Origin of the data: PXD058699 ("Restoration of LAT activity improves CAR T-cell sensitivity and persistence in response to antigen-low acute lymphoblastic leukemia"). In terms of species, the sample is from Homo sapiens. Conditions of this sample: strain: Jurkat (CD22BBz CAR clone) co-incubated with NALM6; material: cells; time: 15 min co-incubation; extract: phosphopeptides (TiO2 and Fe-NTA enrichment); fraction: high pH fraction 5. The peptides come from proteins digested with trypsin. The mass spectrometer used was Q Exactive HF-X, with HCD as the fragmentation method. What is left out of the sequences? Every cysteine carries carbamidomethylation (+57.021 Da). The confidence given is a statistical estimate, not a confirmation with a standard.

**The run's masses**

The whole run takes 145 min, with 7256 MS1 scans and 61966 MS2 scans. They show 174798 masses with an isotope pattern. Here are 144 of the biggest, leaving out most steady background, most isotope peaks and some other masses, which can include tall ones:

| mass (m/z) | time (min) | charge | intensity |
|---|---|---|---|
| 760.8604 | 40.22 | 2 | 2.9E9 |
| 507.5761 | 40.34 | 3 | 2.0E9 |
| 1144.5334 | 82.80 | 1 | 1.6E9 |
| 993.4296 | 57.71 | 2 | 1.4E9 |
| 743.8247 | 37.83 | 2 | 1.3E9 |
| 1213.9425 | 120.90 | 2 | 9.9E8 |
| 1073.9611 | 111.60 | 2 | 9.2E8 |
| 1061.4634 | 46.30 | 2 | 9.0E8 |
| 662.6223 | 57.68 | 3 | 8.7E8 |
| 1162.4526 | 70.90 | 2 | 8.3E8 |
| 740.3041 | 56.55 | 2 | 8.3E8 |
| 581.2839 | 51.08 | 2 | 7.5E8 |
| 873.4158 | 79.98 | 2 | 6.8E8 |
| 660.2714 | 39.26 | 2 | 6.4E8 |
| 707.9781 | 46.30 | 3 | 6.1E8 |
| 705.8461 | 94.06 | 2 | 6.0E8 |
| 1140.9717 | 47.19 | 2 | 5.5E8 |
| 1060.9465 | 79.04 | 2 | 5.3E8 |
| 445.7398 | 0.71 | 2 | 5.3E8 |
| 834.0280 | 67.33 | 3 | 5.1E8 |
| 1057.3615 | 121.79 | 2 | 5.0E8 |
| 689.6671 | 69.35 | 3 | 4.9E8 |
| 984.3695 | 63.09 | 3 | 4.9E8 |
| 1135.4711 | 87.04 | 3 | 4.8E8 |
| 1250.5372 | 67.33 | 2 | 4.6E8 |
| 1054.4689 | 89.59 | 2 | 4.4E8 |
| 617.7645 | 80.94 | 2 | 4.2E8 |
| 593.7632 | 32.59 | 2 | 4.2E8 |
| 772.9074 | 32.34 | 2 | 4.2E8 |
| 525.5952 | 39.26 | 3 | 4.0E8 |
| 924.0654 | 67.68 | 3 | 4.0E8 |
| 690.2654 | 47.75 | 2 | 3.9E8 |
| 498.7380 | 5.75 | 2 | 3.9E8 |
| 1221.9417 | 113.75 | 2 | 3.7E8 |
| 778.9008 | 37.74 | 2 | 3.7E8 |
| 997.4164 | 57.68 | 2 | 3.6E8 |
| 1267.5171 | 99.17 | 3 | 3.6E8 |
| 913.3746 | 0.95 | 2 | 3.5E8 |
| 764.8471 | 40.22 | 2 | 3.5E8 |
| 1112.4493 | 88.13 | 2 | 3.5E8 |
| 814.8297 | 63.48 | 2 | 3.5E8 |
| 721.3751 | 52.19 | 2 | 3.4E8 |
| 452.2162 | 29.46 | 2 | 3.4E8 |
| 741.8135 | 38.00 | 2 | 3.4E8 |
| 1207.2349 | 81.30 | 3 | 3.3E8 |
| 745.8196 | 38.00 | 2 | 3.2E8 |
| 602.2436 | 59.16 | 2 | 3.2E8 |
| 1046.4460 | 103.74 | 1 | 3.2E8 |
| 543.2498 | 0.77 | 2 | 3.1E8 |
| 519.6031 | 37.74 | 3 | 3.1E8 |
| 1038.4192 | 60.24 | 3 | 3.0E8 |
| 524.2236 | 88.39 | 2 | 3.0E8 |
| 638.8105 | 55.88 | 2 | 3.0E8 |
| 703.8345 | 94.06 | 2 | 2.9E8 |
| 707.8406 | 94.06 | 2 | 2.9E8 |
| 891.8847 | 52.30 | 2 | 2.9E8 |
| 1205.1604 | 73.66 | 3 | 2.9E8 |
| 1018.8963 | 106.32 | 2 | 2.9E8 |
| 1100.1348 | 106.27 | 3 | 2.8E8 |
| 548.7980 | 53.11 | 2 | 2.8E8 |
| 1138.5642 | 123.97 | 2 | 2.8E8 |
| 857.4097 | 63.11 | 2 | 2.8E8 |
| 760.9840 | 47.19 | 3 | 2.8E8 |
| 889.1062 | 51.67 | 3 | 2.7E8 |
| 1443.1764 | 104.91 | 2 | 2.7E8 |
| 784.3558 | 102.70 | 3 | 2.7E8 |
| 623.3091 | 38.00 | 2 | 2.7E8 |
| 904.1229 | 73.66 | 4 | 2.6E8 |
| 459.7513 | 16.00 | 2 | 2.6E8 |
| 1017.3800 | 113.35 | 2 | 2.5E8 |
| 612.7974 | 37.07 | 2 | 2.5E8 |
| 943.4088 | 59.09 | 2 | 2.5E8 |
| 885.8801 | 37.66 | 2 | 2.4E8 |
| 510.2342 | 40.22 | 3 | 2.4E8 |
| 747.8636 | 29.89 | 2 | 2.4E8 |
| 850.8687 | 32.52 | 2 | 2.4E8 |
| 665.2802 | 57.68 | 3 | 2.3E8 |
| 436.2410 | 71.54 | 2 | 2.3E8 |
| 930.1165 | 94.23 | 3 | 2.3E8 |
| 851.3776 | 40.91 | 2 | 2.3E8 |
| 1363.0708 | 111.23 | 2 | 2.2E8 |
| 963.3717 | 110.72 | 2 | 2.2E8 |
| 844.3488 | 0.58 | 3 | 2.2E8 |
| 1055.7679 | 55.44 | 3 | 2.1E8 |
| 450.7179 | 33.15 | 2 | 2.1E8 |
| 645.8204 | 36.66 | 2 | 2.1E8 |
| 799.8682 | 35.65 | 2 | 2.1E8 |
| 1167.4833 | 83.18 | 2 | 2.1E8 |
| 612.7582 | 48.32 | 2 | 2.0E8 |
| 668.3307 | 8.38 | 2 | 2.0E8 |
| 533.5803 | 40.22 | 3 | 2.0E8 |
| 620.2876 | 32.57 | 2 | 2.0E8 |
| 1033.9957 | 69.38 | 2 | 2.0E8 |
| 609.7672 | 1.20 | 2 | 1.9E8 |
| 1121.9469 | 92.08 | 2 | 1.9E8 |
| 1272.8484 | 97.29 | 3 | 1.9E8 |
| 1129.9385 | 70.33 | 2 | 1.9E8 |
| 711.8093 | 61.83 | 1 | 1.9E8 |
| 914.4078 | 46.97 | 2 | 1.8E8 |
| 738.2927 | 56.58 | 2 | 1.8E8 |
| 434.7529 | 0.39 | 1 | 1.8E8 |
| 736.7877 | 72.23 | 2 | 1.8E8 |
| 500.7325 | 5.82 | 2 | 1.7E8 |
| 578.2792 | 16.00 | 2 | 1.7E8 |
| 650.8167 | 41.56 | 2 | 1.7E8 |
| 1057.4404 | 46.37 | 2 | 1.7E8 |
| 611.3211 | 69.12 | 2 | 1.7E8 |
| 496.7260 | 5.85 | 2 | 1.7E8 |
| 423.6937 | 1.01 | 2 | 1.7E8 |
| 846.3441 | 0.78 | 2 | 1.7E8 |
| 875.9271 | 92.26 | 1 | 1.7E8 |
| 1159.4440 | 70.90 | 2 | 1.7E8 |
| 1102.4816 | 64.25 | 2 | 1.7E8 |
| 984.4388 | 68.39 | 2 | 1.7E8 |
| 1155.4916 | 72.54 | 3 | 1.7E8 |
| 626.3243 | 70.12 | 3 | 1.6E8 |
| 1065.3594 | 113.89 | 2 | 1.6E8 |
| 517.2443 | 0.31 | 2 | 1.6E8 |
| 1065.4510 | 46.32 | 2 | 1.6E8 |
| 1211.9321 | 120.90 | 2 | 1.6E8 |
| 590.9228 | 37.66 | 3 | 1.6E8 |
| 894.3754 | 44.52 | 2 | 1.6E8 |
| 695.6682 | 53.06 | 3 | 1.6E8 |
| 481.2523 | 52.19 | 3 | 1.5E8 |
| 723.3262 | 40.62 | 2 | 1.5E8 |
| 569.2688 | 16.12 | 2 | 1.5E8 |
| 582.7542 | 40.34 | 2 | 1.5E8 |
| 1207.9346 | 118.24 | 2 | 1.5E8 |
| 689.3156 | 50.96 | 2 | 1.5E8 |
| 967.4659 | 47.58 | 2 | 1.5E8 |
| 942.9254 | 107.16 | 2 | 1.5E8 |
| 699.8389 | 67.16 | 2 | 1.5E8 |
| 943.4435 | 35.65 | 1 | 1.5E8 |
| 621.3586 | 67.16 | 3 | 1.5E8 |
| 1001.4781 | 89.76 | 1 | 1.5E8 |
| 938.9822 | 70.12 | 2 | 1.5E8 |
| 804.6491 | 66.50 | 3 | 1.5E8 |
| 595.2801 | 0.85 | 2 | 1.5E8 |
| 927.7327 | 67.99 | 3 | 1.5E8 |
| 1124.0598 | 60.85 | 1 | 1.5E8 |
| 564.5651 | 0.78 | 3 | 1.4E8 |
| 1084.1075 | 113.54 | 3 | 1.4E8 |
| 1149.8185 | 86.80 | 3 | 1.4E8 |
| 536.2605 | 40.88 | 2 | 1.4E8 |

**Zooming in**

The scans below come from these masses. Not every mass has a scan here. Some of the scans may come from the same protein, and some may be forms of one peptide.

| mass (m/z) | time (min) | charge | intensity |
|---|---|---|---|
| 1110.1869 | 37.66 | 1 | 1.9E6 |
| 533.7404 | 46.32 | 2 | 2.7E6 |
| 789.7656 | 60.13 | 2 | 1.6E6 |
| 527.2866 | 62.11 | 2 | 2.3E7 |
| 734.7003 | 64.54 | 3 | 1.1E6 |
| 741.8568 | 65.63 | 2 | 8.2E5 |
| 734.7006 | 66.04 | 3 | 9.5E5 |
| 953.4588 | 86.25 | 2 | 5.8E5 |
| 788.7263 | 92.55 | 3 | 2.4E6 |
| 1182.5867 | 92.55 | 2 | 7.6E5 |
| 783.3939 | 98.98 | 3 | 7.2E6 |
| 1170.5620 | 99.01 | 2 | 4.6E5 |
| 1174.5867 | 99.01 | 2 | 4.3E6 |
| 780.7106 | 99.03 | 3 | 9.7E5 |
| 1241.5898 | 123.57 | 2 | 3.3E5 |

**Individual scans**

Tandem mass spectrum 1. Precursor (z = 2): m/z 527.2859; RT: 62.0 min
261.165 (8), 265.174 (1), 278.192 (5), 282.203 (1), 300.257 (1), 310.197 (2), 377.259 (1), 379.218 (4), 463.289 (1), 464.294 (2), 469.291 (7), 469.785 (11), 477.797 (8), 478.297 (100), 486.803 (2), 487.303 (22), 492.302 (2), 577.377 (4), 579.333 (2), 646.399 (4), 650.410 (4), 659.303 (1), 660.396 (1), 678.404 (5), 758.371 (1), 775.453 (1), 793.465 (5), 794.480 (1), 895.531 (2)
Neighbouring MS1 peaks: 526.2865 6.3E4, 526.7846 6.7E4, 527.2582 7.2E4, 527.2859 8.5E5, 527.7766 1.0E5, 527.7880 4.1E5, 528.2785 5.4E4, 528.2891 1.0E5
Putative peptide: R[Label:13C(6)]FS[Phospho]LSVPR[Label:13C(6)] (confidence 0.99)
Source protein: Cyclin-dependent kinase 18 (CDK18, Q07002)
Peak annotations:
ion	m/z
y2	278.192
y3	377.259
y4	464.294
y5	577.377
b2	310.197
y2-NH3	261.165
y6-H3PO4	646.399
y7-H3PO4	793.465
b3-H3PO4	379.218
b4-H3PO4	492.302
b5-H3PO4	579.333
b5-H2O	659.303
b6-H3PO4	678.404
b6-H2O	758.371
b7-H3PO4	775.453
a2	282.203
precursor-H3PO4²⁺	478.297

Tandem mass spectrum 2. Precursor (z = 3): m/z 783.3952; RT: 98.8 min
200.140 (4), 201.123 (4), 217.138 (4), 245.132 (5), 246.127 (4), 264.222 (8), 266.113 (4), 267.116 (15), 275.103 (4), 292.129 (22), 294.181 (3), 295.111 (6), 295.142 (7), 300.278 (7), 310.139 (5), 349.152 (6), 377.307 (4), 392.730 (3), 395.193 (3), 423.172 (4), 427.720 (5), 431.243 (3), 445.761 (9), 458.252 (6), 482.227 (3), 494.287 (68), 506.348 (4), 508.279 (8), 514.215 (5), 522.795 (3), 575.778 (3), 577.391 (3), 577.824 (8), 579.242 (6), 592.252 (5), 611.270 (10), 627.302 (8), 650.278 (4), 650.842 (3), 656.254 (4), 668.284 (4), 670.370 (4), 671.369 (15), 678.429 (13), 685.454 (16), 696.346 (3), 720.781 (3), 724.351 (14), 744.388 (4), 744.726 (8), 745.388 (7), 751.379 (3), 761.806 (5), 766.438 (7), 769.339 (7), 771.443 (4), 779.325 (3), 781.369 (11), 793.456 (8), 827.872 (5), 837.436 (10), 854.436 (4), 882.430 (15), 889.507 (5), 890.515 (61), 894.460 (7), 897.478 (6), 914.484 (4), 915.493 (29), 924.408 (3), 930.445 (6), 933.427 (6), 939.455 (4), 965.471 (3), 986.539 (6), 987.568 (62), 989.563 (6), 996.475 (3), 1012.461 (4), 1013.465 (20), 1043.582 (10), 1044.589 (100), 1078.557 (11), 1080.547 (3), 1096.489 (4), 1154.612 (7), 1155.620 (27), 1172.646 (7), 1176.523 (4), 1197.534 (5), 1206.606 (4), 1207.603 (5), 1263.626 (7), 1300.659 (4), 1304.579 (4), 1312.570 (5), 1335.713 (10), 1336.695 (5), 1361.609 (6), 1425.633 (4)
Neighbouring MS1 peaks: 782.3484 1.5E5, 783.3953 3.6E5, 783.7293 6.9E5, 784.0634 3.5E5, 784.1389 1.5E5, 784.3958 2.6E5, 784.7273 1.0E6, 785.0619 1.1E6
Putative peptide: GSK[Label:2H(4)]S[Phospho]PDLLMYQGPPDTAEIIK[Label:2H(4)] (confidence 0.90); alternatively GS[Phospho]K[Label:2H(4)]SPDLLMYQGPPDTAEIIK[Label:2H(4)] (confidence 0.10)
Same sequence; the site is what is uncertain.
Source protein: Alpha-ketoglutarate dehydrogenase component 4 (KGD4, P82909)
Peak annotations (top candidate):
ion	m/z
y2	264.222
y3	377.307
y4	506.348
y5	577.391
y6	678.429
y7	793.456
y8	890.515
y8²⁺	445.761
y9	987.568
y9²⁺	494.287
y10	1044.589
y10²⁺	522.795
y11	1172.646
y12	1335.713
b6	656.254
b7	769.339
b8	882.430
b9	1013.465
b10	1176.523
b11	1304.579
b12	1361.609
y11-NH3	1155.620
y11-H2O²⁺	577.824
b7-H3PO4	671.369
b8-H3PO4²⁺	392.730
b9-H3PO4	915.493
b9-H3PO4²⁺	458.252
b10-H3PO4	1078.557
b11-H3PO4	1206.606
b12-H3PO4	1263.626
a8	854.436
LM-CO internal	217.138
LM internal	245.132
MY-CO internal	267.116
YQ internal	292.129
MY internal	295.111
PPD internal	310.139
YQG internal	349.152
MYQ internal	423.172
PPDTA internal	482.227
PDTAE internal	514.215
PPDTAE internal	611.270
PDTAEI internal	627.302
b11-H3PO4 iso1	1207.603

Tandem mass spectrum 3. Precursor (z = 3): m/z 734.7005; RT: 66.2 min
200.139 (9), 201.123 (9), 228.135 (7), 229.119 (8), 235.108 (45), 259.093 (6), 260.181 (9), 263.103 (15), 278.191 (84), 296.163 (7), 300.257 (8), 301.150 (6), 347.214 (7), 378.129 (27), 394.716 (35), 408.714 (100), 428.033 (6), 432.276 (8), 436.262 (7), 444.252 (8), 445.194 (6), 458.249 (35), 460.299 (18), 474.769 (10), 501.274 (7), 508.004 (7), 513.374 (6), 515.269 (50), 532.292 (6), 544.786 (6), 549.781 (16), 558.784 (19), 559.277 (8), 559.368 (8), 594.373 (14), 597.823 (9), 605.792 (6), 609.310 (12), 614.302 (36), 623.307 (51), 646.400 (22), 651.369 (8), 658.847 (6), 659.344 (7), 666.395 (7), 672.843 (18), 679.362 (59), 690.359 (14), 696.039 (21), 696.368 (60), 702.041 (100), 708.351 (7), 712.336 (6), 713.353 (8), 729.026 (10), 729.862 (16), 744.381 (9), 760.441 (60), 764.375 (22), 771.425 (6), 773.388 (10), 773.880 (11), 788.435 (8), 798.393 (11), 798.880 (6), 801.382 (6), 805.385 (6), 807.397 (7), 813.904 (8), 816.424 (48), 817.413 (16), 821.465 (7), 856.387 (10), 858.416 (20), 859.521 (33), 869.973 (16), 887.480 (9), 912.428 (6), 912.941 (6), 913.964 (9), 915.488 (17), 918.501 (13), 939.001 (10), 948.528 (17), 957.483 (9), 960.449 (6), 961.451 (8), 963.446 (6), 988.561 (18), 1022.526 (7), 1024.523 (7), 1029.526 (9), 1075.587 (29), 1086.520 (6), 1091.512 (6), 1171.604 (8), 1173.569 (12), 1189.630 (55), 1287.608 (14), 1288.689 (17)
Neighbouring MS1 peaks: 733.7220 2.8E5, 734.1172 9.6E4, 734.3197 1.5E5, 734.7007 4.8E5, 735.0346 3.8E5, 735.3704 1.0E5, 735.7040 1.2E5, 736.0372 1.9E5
Putative peptide: R[Label:13C(6)]PGQSFHVNSEVNSVLS[Phospho]PR[Label:13C(6)] (confidence 0.98)
Source protein: Pumilio homolog 1 (PUM1, Q14671)
Peak annotations:
ion	m/z
y2	278.191
y3	445.194
y6	744.381
y7	858.416
y8	957.483
y9	1086.520
y10	1173.569
y11	1287.608
b2	260.181
b5	532.292
b6	679.362
b7	816.424
b7²⁺	408.714
b8	915.488
b8²⁺	458.249
b9	1029.526
b9²⁺	515.269
b10²⁺	558.784
b11²⁺	623.307
b12²⁺	672.843
b13²⁺	729.862
b14²⁺	773.388
y3-H3PO4	347.214
y4-H3PO4	460.299
y5-H3PO4	559.368
y6-H3PO4	646.400
y7-H3PO4	760.441
y8-H3PO4	859.521
y9-H3PO4	988.561
y10-H3PO4	1075.587
y11-H3PO4	1189.630
y12-H3PO4	1288.689
y17-NH3²⁺	963.446
b10-H2O²⁺	549.781
b11-H2O²⁺	614.302
b14-H2O²⁺	764.375
b15-H2O²⁺	813.904
b17-H3PO4²⁺	913.964
a6	651.369
precursor-H3PO4³⁺	702.041
precursor-NH3³⁺	729.026
EV-CO internal	201.123
EV internal	229.119
SF internal	235.108
VNS internal	301.150

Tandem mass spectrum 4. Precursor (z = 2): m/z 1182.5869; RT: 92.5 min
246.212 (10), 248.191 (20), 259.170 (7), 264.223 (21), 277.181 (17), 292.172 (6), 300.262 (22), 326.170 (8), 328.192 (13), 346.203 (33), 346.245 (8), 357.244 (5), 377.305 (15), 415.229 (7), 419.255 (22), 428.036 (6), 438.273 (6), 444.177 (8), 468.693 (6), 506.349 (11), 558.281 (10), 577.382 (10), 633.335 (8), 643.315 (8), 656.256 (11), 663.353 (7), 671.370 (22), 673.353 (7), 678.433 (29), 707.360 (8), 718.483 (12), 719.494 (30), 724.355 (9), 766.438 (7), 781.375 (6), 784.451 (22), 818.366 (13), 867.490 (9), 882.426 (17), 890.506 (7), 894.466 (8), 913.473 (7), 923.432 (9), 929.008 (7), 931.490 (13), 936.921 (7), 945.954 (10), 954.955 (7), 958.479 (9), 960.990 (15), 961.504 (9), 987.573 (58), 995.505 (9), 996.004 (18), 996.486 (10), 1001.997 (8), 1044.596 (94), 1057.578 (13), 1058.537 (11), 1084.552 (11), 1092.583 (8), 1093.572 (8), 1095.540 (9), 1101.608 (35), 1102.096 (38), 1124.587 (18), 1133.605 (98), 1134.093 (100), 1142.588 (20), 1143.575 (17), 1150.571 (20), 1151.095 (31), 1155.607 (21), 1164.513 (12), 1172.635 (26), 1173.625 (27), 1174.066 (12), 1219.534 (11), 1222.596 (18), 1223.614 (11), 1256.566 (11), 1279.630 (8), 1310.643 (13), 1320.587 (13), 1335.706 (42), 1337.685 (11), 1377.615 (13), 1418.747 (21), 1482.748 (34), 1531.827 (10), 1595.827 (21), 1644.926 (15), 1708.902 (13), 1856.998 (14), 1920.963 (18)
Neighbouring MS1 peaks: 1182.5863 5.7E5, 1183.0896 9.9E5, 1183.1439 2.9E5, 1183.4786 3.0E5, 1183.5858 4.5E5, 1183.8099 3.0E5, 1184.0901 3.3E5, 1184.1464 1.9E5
Relative to scan 2, this peptide measures about 16.00 Da heavier. Recurring here: that scan's y4, y5, y6, y8, y9, y10, y11 and y12. Shifted by that mass: scan 2's b11 to 1320.587, b12 to 1377.615.
Putative peptide: GSK[Label:2H(4)]S[Phospho]PDLLM[Oxidation]YQGPPDTAEIIK[Label:2H(4)] (confidence 0.98)
Source protein: Alpha-ketoglutarate dehydrogenase component 4 (KGD4, P82909)
Peak annotations:
ion	m/z
y2	264.223
y3	377.305
y4	506.349
y5	577.382
y6	678.433
y8	890.506
y9	987.573
y10	1044.596
y11	1172.635
y12	1335.706
y13	1482.748
y14	1595.827
y15	1708.902
y17	1920.963
y17²⁺	960.990
b3	277.181
b4	444.177
b6	656.256
b8	882.426
b11	1320.587
b12	1377.615
y2-H2O	246.212
y11-NH3	1155.607
y13-CH4SO	1418.747
y14-CH4SO	1531.827
y17-CH4SO	1856.998
y18-H3PO4²⁺	995.505
b3-H2O	259.170
b4-H3PO4	346.203
b6-H3PO4	558.281
b7-H3PO4	671.370
b8-H3PO4	784.451
b9-H3PO4	931.490
b11-H3PO4	1222.596
b12-H3PO4	1279.630
b19-H3PO4²⁺	1001.997
b20-H3PO4²⁺	1058.537
precursor-H3PO4²⁺	1133.605
precursor-NH3²⁺	1174.066
PDL internal	326.170
y18-H3PO4²⁺ iso1	996.004

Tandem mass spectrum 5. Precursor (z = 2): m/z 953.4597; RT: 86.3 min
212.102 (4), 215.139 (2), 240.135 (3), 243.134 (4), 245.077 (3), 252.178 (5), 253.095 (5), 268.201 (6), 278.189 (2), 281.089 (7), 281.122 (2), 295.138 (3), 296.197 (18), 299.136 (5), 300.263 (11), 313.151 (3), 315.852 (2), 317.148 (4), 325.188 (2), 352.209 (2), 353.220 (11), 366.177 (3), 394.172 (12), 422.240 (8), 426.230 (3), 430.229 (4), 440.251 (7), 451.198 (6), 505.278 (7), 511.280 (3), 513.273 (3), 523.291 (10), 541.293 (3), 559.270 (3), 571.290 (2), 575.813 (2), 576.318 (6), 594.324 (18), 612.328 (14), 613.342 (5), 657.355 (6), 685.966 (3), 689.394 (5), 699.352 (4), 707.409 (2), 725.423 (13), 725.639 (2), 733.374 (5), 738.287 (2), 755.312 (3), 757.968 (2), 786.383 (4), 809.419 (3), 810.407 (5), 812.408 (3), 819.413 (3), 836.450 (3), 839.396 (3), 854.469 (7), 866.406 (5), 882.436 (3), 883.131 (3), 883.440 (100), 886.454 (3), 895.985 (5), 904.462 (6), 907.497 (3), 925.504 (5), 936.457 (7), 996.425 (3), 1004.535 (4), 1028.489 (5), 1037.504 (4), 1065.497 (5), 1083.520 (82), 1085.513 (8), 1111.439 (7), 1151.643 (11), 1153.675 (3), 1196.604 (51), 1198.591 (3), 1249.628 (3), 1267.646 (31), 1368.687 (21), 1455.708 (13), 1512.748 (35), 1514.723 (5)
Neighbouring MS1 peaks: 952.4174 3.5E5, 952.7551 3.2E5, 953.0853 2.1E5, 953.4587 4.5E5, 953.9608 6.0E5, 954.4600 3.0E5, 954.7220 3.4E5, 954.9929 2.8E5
Putative peptide: S[Phospho]LLGSTAIEAPSSTCVAR[Label:13C(6)] (confidence 0.99)
Source protein: Holliday junction recognition protein (HJURP, Q8NCD3)
Peak annotations:
ion	m/z
y2	252.178
y4	511.280
y5	612.328
y6	699.352
y7	786.383
y8	883.440
y10	1083.520
y11	1196.604
y12	1267.646
y13	1368.687
y14	1455.708
y15	1512.748
b2	281.089
b3	394.172
b4	451.198
y8-NH3	866.406
y9-H2O	936.457
y10-H2O	1065.497
y12-H2O	1249.628
b3-H3PO4	296.197
b4-H3PO4	353.220
b5-H3PO4	440.251
b6-H3PO4	541.293
b8-H3PO4	725.423
b9-H3PO4	854.469
b10-H3PO4	925.504
a2	253.095
a3	366.177
precursor-H3PO4²⁺	904.462
IE-CO internal	215.139
IE internal	243.134
GSTA internal	317.148

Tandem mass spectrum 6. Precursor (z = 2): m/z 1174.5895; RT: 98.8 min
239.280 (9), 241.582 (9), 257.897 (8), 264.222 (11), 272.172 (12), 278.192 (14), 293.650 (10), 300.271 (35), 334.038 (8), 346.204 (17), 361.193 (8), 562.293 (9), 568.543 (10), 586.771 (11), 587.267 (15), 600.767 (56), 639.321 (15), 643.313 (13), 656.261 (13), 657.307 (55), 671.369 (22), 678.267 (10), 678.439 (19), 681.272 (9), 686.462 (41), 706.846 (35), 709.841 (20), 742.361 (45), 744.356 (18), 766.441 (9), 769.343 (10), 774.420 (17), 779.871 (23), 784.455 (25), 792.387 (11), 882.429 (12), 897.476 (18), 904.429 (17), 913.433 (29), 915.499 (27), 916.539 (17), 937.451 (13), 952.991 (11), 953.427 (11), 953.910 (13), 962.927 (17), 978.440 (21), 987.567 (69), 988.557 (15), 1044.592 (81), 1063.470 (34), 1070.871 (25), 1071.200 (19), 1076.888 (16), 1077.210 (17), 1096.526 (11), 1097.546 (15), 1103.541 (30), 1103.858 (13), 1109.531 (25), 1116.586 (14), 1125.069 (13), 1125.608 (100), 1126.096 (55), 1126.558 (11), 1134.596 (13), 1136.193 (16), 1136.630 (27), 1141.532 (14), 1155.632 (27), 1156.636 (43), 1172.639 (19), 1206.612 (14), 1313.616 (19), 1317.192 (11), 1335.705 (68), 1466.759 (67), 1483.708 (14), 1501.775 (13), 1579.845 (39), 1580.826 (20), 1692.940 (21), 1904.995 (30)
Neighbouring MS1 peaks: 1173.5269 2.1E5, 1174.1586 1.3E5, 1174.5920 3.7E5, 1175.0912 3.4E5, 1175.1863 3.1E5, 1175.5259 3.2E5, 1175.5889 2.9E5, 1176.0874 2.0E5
The same neutral mass as scan 2, in a different charge state and at about the same time. Recurring here: scan 2's b7, b8, y2, y6, y9, y10, y11 and y12.
Putative peptide: GSK[Label:2H(4)]S[Phospho]PDLLMYQGPPDTAEIIK[Label:2H(4)] (confidence 0.80); alternatively GS[Phospho]K[Label:2H(4)]SPDLLMYQGPPDTAEIIK[Label:2H(4)] (confidence 0.15)
Same sequence; the site is what is uncertain.
Source protein: Alpha-ketoglutarate dehydrogenase component 4 (KGD4, P82909)
Peak annotations (top candidate):
ion	m/z
y2	264.222
y6	678.439
y9	987.567
y10	1044.592
y11	1172.639
y12	1335.705
y13	1466.759
y14	1579.845
y15	1692.940
y17	1904.995
y17²⁺	952.991
b6	656.261
b7	769.343
b8	882.429
y11-NH3	1155.632
b4-H3PO4	346.204
b7-H3PO4	671.369
b8-H3PO4	784.455
b9-H3PO4	915.499
b11-H3PO4	1206.612
b18-H3PO4²⁺	937.451
precursor-H3PO4²⁺	1125.608

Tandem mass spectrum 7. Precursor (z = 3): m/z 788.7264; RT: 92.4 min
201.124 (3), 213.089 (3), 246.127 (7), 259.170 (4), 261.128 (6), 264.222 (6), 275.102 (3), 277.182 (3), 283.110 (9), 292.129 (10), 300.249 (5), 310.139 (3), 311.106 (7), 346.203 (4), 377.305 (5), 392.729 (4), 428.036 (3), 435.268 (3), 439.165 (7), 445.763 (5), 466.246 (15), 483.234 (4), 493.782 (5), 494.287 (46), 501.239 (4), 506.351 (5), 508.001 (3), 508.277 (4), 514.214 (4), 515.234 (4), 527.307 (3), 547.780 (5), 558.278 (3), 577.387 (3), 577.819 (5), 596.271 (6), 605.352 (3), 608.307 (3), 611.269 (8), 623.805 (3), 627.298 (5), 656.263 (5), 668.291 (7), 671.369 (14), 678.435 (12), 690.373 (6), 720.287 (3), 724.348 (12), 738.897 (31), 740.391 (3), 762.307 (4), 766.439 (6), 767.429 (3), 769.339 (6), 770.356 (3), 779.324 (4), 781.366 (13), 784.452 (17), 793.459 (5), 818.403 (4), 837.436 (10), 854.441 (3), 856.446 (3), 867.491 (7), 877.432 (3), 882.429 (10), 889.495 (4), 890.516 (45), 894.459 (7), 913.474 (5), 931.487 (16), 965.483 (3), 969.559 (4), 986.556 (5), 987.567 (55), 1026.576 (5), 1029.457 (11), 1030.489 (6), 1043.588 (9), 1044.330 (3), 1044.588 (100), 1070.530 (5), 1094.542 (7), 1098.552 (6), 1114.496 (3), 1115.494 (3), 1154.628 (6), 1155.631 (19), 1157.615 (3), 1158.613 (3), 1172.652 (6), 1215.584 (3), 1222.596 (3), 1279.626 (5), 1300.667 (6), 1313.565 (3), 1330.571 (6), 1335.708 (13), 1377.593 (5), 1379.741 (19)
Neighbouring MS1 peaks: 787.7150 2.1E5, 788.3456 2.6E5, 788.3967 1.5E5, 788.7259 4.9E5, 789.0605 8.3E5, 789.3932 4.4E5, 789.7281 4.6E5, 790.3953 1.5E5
Same neutral mass as scan 4, in a different charge state and at about the same time. The peaks in common include that scan's y4, y5, y6, y8, y9, y10, y11 and y12.
Putative peptide: GSK[Label:2H(4)]S[Phospho]PDLLM[Oxidation]YQGPPDTAEIIK[Label:2H(4)] (confidence 0.98)
Source protein: Alpha-ketoglutarate dehydrogenase component 4 (KGD4, P82909)
Peak annotations:
ion	m/z
y2	264.222
y3	377.305
y4	506.351
y5	577.387
y6	678.435
y7	793.459
y8	890.516
y8²⁺	445.763
y9	987.567
y9²⁺	494.287
y10	1044.588
y11	1172.652
y12	1335.708
b3	277.182
b6	656.263
b7	769.339
b8	882.429
b9	1029.457
b9²⁺	515.234
b12	1377.593
y9-H2O	969.559
y10-H2O	1026.576
y11-H2O	1154.628
y11-NH3	1155.631
y11-H2O²⁺	577.819
b3-H2O	259.170
b4-H3PO4	346.203
b6-H3PO4	558.278
b7-H3PO4	671.369
b8-H3PO4	784.452
b8-H3PO4²⁺	392.729
b9-H3PO4	931.487
b9-H3PO4²⁺	466.246
b10-H3PO4	1094.542
b10-H3PO4²⁺	547.780
b11-H3PO4	1222.596
b12-H3PO4	1279.626
PD internal	213.089
LM[Oxidation] internal	261.128
M[Oxidation]Y-CO internal	283.110
YQ internal	292.129
PPD internal	310.139
M[Oxidation]Y internal	311.106
M[Oxidation]YQ internal	439.165
PDTAE internal	514.214
PPDTAE internal	611.269
PDTAEI internal	627.298

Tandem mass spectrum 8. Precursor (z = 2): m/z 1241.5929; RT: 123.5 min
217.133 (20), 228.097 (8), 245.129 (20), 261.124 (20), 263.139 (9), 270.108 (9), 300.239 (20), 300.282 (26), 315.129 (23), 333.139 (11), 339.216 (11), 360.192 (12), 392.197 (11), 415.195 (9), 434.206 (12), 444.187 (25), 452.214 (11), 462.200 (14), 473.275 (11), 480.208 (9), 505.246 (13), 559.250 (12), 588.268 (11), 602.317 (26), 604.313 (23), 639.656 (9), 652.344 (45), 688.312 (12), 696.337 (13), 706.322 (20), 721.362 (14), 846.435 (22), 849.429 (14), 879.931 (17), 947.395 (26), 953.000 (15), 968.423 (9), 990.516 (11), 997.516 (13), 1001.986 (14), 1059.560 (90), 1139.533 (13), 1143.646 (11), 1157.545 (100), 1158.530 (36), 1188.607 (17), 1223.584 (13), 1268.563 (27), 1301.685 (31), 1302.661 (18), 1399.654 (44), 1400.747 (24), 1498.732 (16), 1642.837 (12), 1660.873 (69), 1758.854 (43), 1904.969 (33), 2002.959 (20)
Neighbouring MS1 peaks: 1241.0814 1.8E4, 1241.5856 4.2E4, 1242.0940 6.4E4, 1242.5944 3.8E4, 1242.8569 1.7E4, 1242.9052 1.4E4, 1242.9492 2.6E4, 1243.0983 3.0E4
Putative peptide: STGSFPFPYVLEPLGAS[Phospho]PSETSK[Label:2H(4)] (confidence 0.99)
Source protein: Sal-like protein 2 (SALL2, Q9Y467)
Peak annotations:
ion	m/z
y3	339.216
y6	652.344
y9	947.395
y11	1157.545
y13	1399.654
y14	1498.732
y16	1758.854
y16²⁺	879.931
y18	2002.959
y18²⁺	1001.986
b4	333.139
b5	480.208
y7-H3PO4	721.362
y9-H3PO4	849.429
y11-H3PO4	1059.560
y11-H2O	1139.533
y12-H3PO4	1188.607
y12-H2O	1268.563
y13-H3PO4	1301.685
y14-H3PO4	1400.747
y16-H3PO4	1660.873
y18-H3PO4	1904.969
y18-H3PO4²⁺	953.000
b3-H2O	228.097
b4-H2O	315.129
b5-H2O	462.200
b6-H2O	559.250
b7-H2O	706.322
a5	452.214
FP-CO internal	217.133
FP internal	245.129
PY internal	261.124
YV internal	263.139
PYV internal	360.192
FPF internal	392.197
PYVL internal	473.275
PFPY internal	505.246
PYVLE internal	602.317
PFPYV internal	604.313

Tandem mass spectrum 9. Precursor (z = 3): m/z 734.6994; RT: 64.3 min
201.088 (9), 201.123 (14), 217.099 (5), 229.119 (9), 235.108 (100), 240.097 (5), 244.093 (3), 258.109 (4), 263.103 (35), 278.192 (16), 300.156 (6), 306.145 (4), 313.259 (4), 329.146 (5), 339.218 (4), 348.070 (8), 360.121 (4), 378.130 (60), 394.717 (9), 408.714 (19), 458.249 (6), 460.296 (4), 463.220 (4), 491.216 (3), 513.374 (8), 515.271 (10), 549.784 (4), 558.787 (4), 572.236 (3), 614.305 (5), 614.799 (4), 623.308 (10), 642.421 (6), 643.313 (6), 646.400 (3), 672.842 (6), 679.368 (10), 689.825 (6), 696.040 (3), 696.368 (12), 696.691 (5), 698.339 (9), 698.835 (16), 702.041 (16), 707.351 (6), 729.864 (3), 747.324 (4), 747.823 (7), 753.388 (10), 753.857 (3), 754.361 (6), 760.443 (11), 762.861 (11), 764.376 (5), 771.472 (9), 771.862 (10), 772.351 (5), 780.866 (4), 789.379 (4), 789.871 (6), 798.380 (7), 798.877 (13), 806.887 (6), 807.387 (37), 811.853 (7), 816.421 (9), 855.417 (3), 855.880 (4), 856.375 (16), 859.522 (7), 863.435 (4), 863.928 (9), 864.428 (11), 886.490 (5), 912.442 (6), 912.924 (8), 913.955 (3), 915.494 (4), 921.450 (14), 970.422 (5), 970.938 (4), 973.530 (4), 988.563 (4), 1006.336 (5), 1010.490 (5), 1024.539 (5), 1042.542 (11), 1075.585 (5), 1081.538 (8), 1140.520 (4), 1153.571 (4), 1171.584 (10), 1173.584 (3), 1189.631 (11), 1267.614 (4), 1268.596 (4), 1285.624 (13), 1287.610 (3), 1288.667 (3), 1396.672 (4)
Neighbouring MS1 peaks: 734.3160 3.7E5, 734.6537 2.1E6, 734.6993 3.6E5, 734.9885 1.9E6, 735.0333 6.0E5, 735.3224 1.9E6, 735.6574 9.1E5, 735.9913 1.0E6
The same precursor as scan 3, but 2 min earlier. A modification may sit on another residue here, which would move the fragments between the two sites. Shared peaks include that scan's b8²⁺, b9²⁺, b10²⁺, b11²⁺, b12²⁺, b13²⁺, y2 and y11.
Putative peptide: R[Label:13C(6)]PGQSFHVNSEVNS[Phospho]VLSPR[Label:13C(6)] (confidence 0.55); alternatively R[Label:13C(6)]PGQSFHVNSEVNSVLS[Phospho]PR[Label:13C(6)] (confidence 0.45)
Same sequence; the site is what is uncertain.
Source protein: Pumilio homolog 1 (PUM1, Q14671)
Peak annotations (top candidate):
ion	m/z
y2	278.192
y11	1287.610
b6	679.368
b7	816.421
b7²⁺	408.714
b8	915.494
b8²⁺	458.249
b9²⁺	515.271
b10²⁺	558.787
b11²⁺	623.308
b12²⁺	672.842
b13²⁺	729.864
y4-H2O	460.296
y6-H3PO4	646.400
y7-H3PO4	760.443
y8-H3PO4	859.522
y9-H3PO4	988.563
y10-H3PO4	1075.585
y11-H3PO4	1189.631
y13-NH3²⁺	753.857
b10-H2O²⁺	549.784
b11-H2O²⁺	614.305
b11-NH3²⁺	614.799
b14-H3PO4²⁺	764.376
precursor-H3PO4³⁺	702.041
y13-NH3²⁺ iso1	754.361

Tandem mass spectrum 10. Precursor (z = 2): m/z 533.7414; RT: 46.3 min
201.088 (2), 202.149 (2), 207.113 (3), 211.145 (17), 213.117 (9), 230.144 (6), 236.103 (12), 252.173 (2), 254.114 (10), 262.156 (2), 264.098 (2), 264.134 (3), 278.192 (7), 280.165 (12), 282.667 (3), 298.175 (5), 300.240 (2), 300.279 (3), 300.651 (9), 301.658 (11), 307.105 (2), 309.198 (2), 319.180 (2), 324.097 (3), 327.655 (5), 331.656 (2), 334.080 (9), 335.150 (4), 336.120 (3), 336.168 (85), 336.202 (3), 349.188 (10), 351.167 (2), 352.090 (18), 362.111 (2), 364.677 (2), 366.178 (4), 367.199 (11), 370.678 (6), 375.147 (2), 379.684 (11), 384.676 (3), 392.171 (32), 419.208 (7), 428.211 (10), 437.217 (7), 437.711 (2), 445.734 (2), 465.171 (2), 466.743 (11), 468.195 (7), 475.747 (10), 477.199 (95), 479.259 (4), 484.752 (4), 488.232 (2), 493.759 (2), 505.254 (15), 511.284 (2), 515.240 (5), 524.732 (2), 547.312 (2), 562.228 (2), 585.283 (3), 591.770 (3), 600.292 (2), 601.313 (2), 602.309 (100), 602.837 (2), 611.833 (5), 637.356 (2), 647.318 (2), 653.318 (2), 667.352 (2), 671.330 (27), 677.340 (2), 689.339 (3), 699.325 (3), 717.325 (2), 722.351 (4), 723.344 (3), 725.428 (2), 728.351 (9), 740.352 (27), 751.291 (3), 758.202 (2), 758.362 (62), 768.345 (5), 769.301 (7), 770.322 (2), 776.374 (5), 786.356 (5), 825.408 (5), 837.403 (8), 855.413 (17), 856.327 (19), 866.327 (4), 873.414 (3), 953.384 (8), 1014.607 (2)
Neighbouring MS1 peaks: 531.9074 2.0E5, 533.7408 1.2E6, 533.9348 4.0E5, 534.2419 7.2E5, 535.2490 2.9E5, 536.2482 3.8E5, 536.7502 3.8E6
Putative peptide: LPSS[Phospho]PLGCR (confidence 0.99)
Source protein: Holliday junction recognition protein (HJURP, Q8NCD3)
Peak annotations:
ion	m/z
y2	335.150
y3	392.171
y4	505.254
y5	602.309
y5²⁺	301.658
y6	769.301
y7	856.327
y8	953.384
y8²⁺	477.199
b2	211.145
b3	298.175
b4	465.171
b5	562.228
y3-NH3	375.147
y4-NH3	488.232
y5-NH3	585.283
y6-H3PO4	671.330
y6-H2O	751.291
y6-H3PO4²⁺	336.168
y7-H3PO4	758.362
y7-H3PO4²⁺	379.684
y8-H3PO4	855.413
y8-H3PO4²⁺	428.211
y8-H2O²⁺	468.195
b3-H2O	280.165
b4-H3PO4	367.199
precursor-H3PO4²⁺	484.752
precursor-H2O²⁺	524.732
PSS[Phospho]-H2O internal	334.080
PSS[Phospho] internal	352.090

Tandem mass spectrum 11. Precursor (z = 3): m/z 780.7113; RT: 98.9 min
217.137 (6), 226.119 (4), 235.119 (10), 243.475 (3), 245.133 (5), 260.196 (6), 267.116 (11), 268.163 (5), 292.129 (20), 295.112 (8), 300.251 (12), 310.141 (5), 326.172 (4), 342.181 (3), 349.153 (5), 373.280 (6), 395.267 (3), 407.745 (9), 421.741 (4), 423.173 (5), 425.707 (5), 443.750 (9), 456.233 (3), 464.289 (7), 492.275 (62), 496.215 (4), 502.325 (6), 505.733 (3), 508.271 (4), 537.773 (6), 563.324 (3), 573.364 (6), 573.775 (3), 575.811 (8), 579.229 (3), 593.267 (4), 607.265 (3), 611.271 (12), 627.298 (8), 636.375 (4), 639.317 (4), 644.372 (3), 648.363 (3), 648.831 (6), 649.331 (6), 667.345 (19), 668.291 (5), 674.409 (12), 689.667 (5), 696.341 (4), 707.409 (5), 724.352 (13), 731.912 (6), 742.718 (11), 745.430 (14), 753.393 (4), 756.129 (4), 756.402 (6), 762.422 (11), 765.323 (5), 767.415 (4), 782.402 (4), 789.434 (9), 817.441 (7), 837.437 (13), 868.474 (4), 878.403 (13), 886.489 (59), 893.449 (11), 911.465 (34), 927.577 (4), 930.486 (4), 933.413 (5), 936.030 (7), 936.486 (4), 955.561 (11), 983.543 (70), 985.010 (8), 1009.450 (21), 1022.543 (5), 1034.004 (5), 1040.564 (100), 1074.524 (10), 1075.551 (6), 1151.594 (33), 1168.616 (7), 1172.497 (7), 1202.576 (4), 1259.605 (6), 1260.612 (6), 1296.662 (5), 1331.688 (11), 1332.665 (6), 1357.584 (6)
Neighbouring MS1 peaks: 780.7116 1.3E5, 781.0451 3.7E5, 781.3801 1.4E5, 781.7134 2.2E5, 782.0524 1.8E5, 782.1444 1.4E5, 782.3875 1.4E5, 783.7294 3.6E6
Putative peptide: GSKS[Phospho]PDLLMYQGPPDTAEIIK (confidence 0.85); alternatively GS[Phospho]KSPDLLMYQGPPDTAEIIK (confidence 0.15)
Same sequence; the site is what is uncertain.
Source protein: Alpha-ketoglutarate dehydrogenase component 4 (KGD4, P82909)
Peak annotations (top candidate):
ion	m/z
y2	260.196
y3	373.280
y4	502.325
y5	573.364
y6	674.409
y7	789.434
y8	886.489
y8²⁺	443.750
y9	983.543
y9²⁺	492.275
y10	1040.564
y11	1168.616
y12	1331.688
b7	765.323
b8	878.403
b9	1009.450
b10	1172.497
b12	1357.584
y8-H2O	868.474
y10-H2O	1022.543
y11-NH3	1151.594
y11-H2O²⁺	575.811
y16-H2O²⁺	893.449
b4-H3PO4	342.181
b7-H3PO4	667.345
b9-H3PO4	911.465
b9-H3PO4²⁺	456.233
b9-H2O²⁺	496.215
b10-H3PO4	1074.524
b10-H3PO4²⁺	537.773
b11-H3PO4	1202.576
b12-H3PO4	1259.605
LM-CO internal	217.137
LM internal	245.133
MY-CO internal	267.116
YQ internal	292.129
MY internal	295.112
PPD internal	310.141
PDL internal	326.172
YQG internal	349.153
MYQ internal	423.173
PPDTAE internal	611.271
PDTAEI internal	627.298
b12-H3PO4 iso1	1260.612

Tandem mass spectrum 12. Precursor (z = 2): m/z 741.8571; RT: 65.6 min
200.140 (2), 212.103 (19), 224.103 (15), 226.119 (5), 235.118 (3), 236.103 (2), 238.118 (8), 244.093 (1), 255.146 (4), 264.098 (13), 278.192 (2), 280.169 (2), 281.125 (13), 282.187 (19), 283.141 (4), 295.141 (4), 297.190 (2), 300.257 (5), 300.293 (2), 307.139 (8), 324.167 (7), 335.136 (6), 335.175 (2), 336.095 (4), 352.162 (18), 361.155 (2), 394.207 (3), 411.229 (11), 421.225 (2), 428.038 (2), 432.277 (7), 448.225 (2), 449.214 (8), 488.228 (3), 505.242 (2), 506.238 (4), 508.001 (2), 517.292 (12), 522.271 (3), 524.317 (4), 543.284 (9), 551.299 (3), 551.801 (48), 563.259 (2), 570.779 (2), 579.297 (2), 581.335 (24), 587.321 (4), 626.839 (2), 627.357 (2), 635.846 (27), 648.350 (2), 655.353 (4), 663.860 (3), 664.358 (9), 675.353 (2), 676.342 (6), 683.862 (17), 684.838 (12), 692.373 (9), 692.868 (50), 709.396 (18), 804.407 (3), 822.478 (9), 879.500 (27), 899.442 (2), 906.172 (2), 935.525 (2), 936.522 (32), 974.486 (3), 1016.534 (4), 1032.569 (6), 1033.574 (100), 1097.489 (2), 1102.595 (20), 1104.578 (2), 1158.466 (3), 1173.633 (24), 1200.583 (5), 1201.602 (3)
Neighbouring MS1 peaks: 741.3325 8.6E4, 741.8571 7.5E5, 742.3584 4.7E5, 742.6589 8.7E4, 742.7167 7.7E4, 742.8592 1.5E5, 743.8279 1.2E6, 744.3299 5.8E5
Putative peptide: GGPAS[Phospho]PGGLQGLETR[Label:13C(6)] (confidence 0.99)
Source protein: Holliday junction recognition protein (HJURP, Q8NCD3)
Peak annotations:
ion	m/z
y2	282.187
y3	411.229
y4	524.317
y5	581.335
y6	709.396
y7	822.478
y8	879.500
y9	936.522
y10	1033.574
y10²⁺	517.292
y11	1200.583
y13²⁺	684.838
b3	212.103
b4	283.141
y3-NH3	394.207
y6-NH3	692.373
y11-H3PO4	1102.595
y11-H3PO4²⁺	551.801
y12-H3PO4	1173.633
y12-H3PO4²⁺	587.321
y13-H3PO4²⁺	635.846
y14-H3PO4²⁺	664.358
b5-H3PO4	352.162
b6-H3PO4	449.214
b7-H3PO4	506.238
b8-H3PO4	563.259
b9-H3PO4	676.342
b10-H3PO4	804.407
a4	255.146
precursor-H3PO4²⁺	692.868
GPA internal	226.119
PAS[Phospho] internal	336.095

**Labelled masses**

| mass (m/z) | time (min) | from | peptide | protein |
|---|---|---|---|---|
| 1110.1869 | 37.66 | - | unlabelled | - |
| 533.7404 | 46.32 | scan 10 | LPSS[Phospho]PLGCR | HJURP |
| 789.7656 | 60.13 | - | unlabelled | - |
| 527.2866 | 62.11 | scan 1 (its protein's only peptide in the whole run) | R[Label:13C(6)]FS[Phospho]LSVPR[Label:13C(6)] | CDK18 (rests on one peptide) |
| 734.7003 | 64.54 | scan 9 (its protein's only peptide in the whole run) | R[Label:13C(6)]PGQSFHVNSEVNS[Phospho]VLSPR[Label:13C(6)] (site uncertain) | PUM1 (rests on one peptide) |
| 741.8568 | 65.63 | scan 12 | GGPAS[Phospho]PGGLQGLETR[Label:13C(6)] | HJURP |
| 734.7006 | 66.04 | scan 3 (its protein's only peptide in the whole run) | R[Label:13C(6)]PGQSFHVNSEVNSVLS[Phospho]PR[Label:13C(6)] | PUM1 (rests on one peptide) |
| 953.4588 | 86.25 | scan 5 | S[Phospho]LLGSTAIEAPSSTCVAR[Label:13C(6)] | HJURP |
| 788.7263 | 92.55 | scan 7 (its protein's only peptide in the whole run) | GSK[Label:2H(4)]S[Phospho]PDLLM[Oxidation]YQGPPDTAEIIK[Label:2H(4)] | KGD4 (rests on one peptide) |
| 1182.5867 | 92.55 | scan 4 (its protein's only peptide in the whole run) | GSK[Label:2H(4)]S[Phospho]PDLLM[Oxidation]YQGPPDTAEIIK[Label:2H(4)] | KGD4 (rests on one peptide) |
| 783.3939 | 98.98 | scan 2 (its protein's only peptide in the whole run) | GSK[Label:2H(4)]S[Phospho]PDLLMYQGPPDTAEIIK[Label:2H(4)] (site uncertain) | KGD4 (rests on one peptide) |
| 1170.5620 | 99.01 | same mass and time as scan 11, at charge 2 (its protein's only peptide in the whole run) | GSKS[Phospho]PDLLMYQGPPDTAEIIK (site uncertain) | KGD4 (rests on one peptide) |
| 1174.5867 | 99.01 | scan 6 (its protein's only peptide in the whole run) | GSK[Label:2H(4)]S[Phospho]PDLLMYQGPPDTAEIIK[Label:2H(4)] (site uncertain) | KGD4 (rests on one peptide) |
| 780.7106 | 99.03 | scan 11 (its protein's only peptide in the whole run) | GSKS[Phospho]PDLLMYQGPPDTAEIIK (site uncertain) | KGD4 (rests on one peptide) |
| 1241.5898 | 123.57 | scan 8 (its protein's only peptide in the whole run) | STGSFPFPYVLEPLGAS[Phospho]PSETSK[Label:2H(4)] | SALL2 (rests on one peptide) |

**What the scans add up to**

- Scans 5, 10 and 12: 3 peptides of Holliday junction recognition protein (HJURP, Q8NCD3). These scans cover residues 469-483, 639-647 and 649-666 of its 748 residues.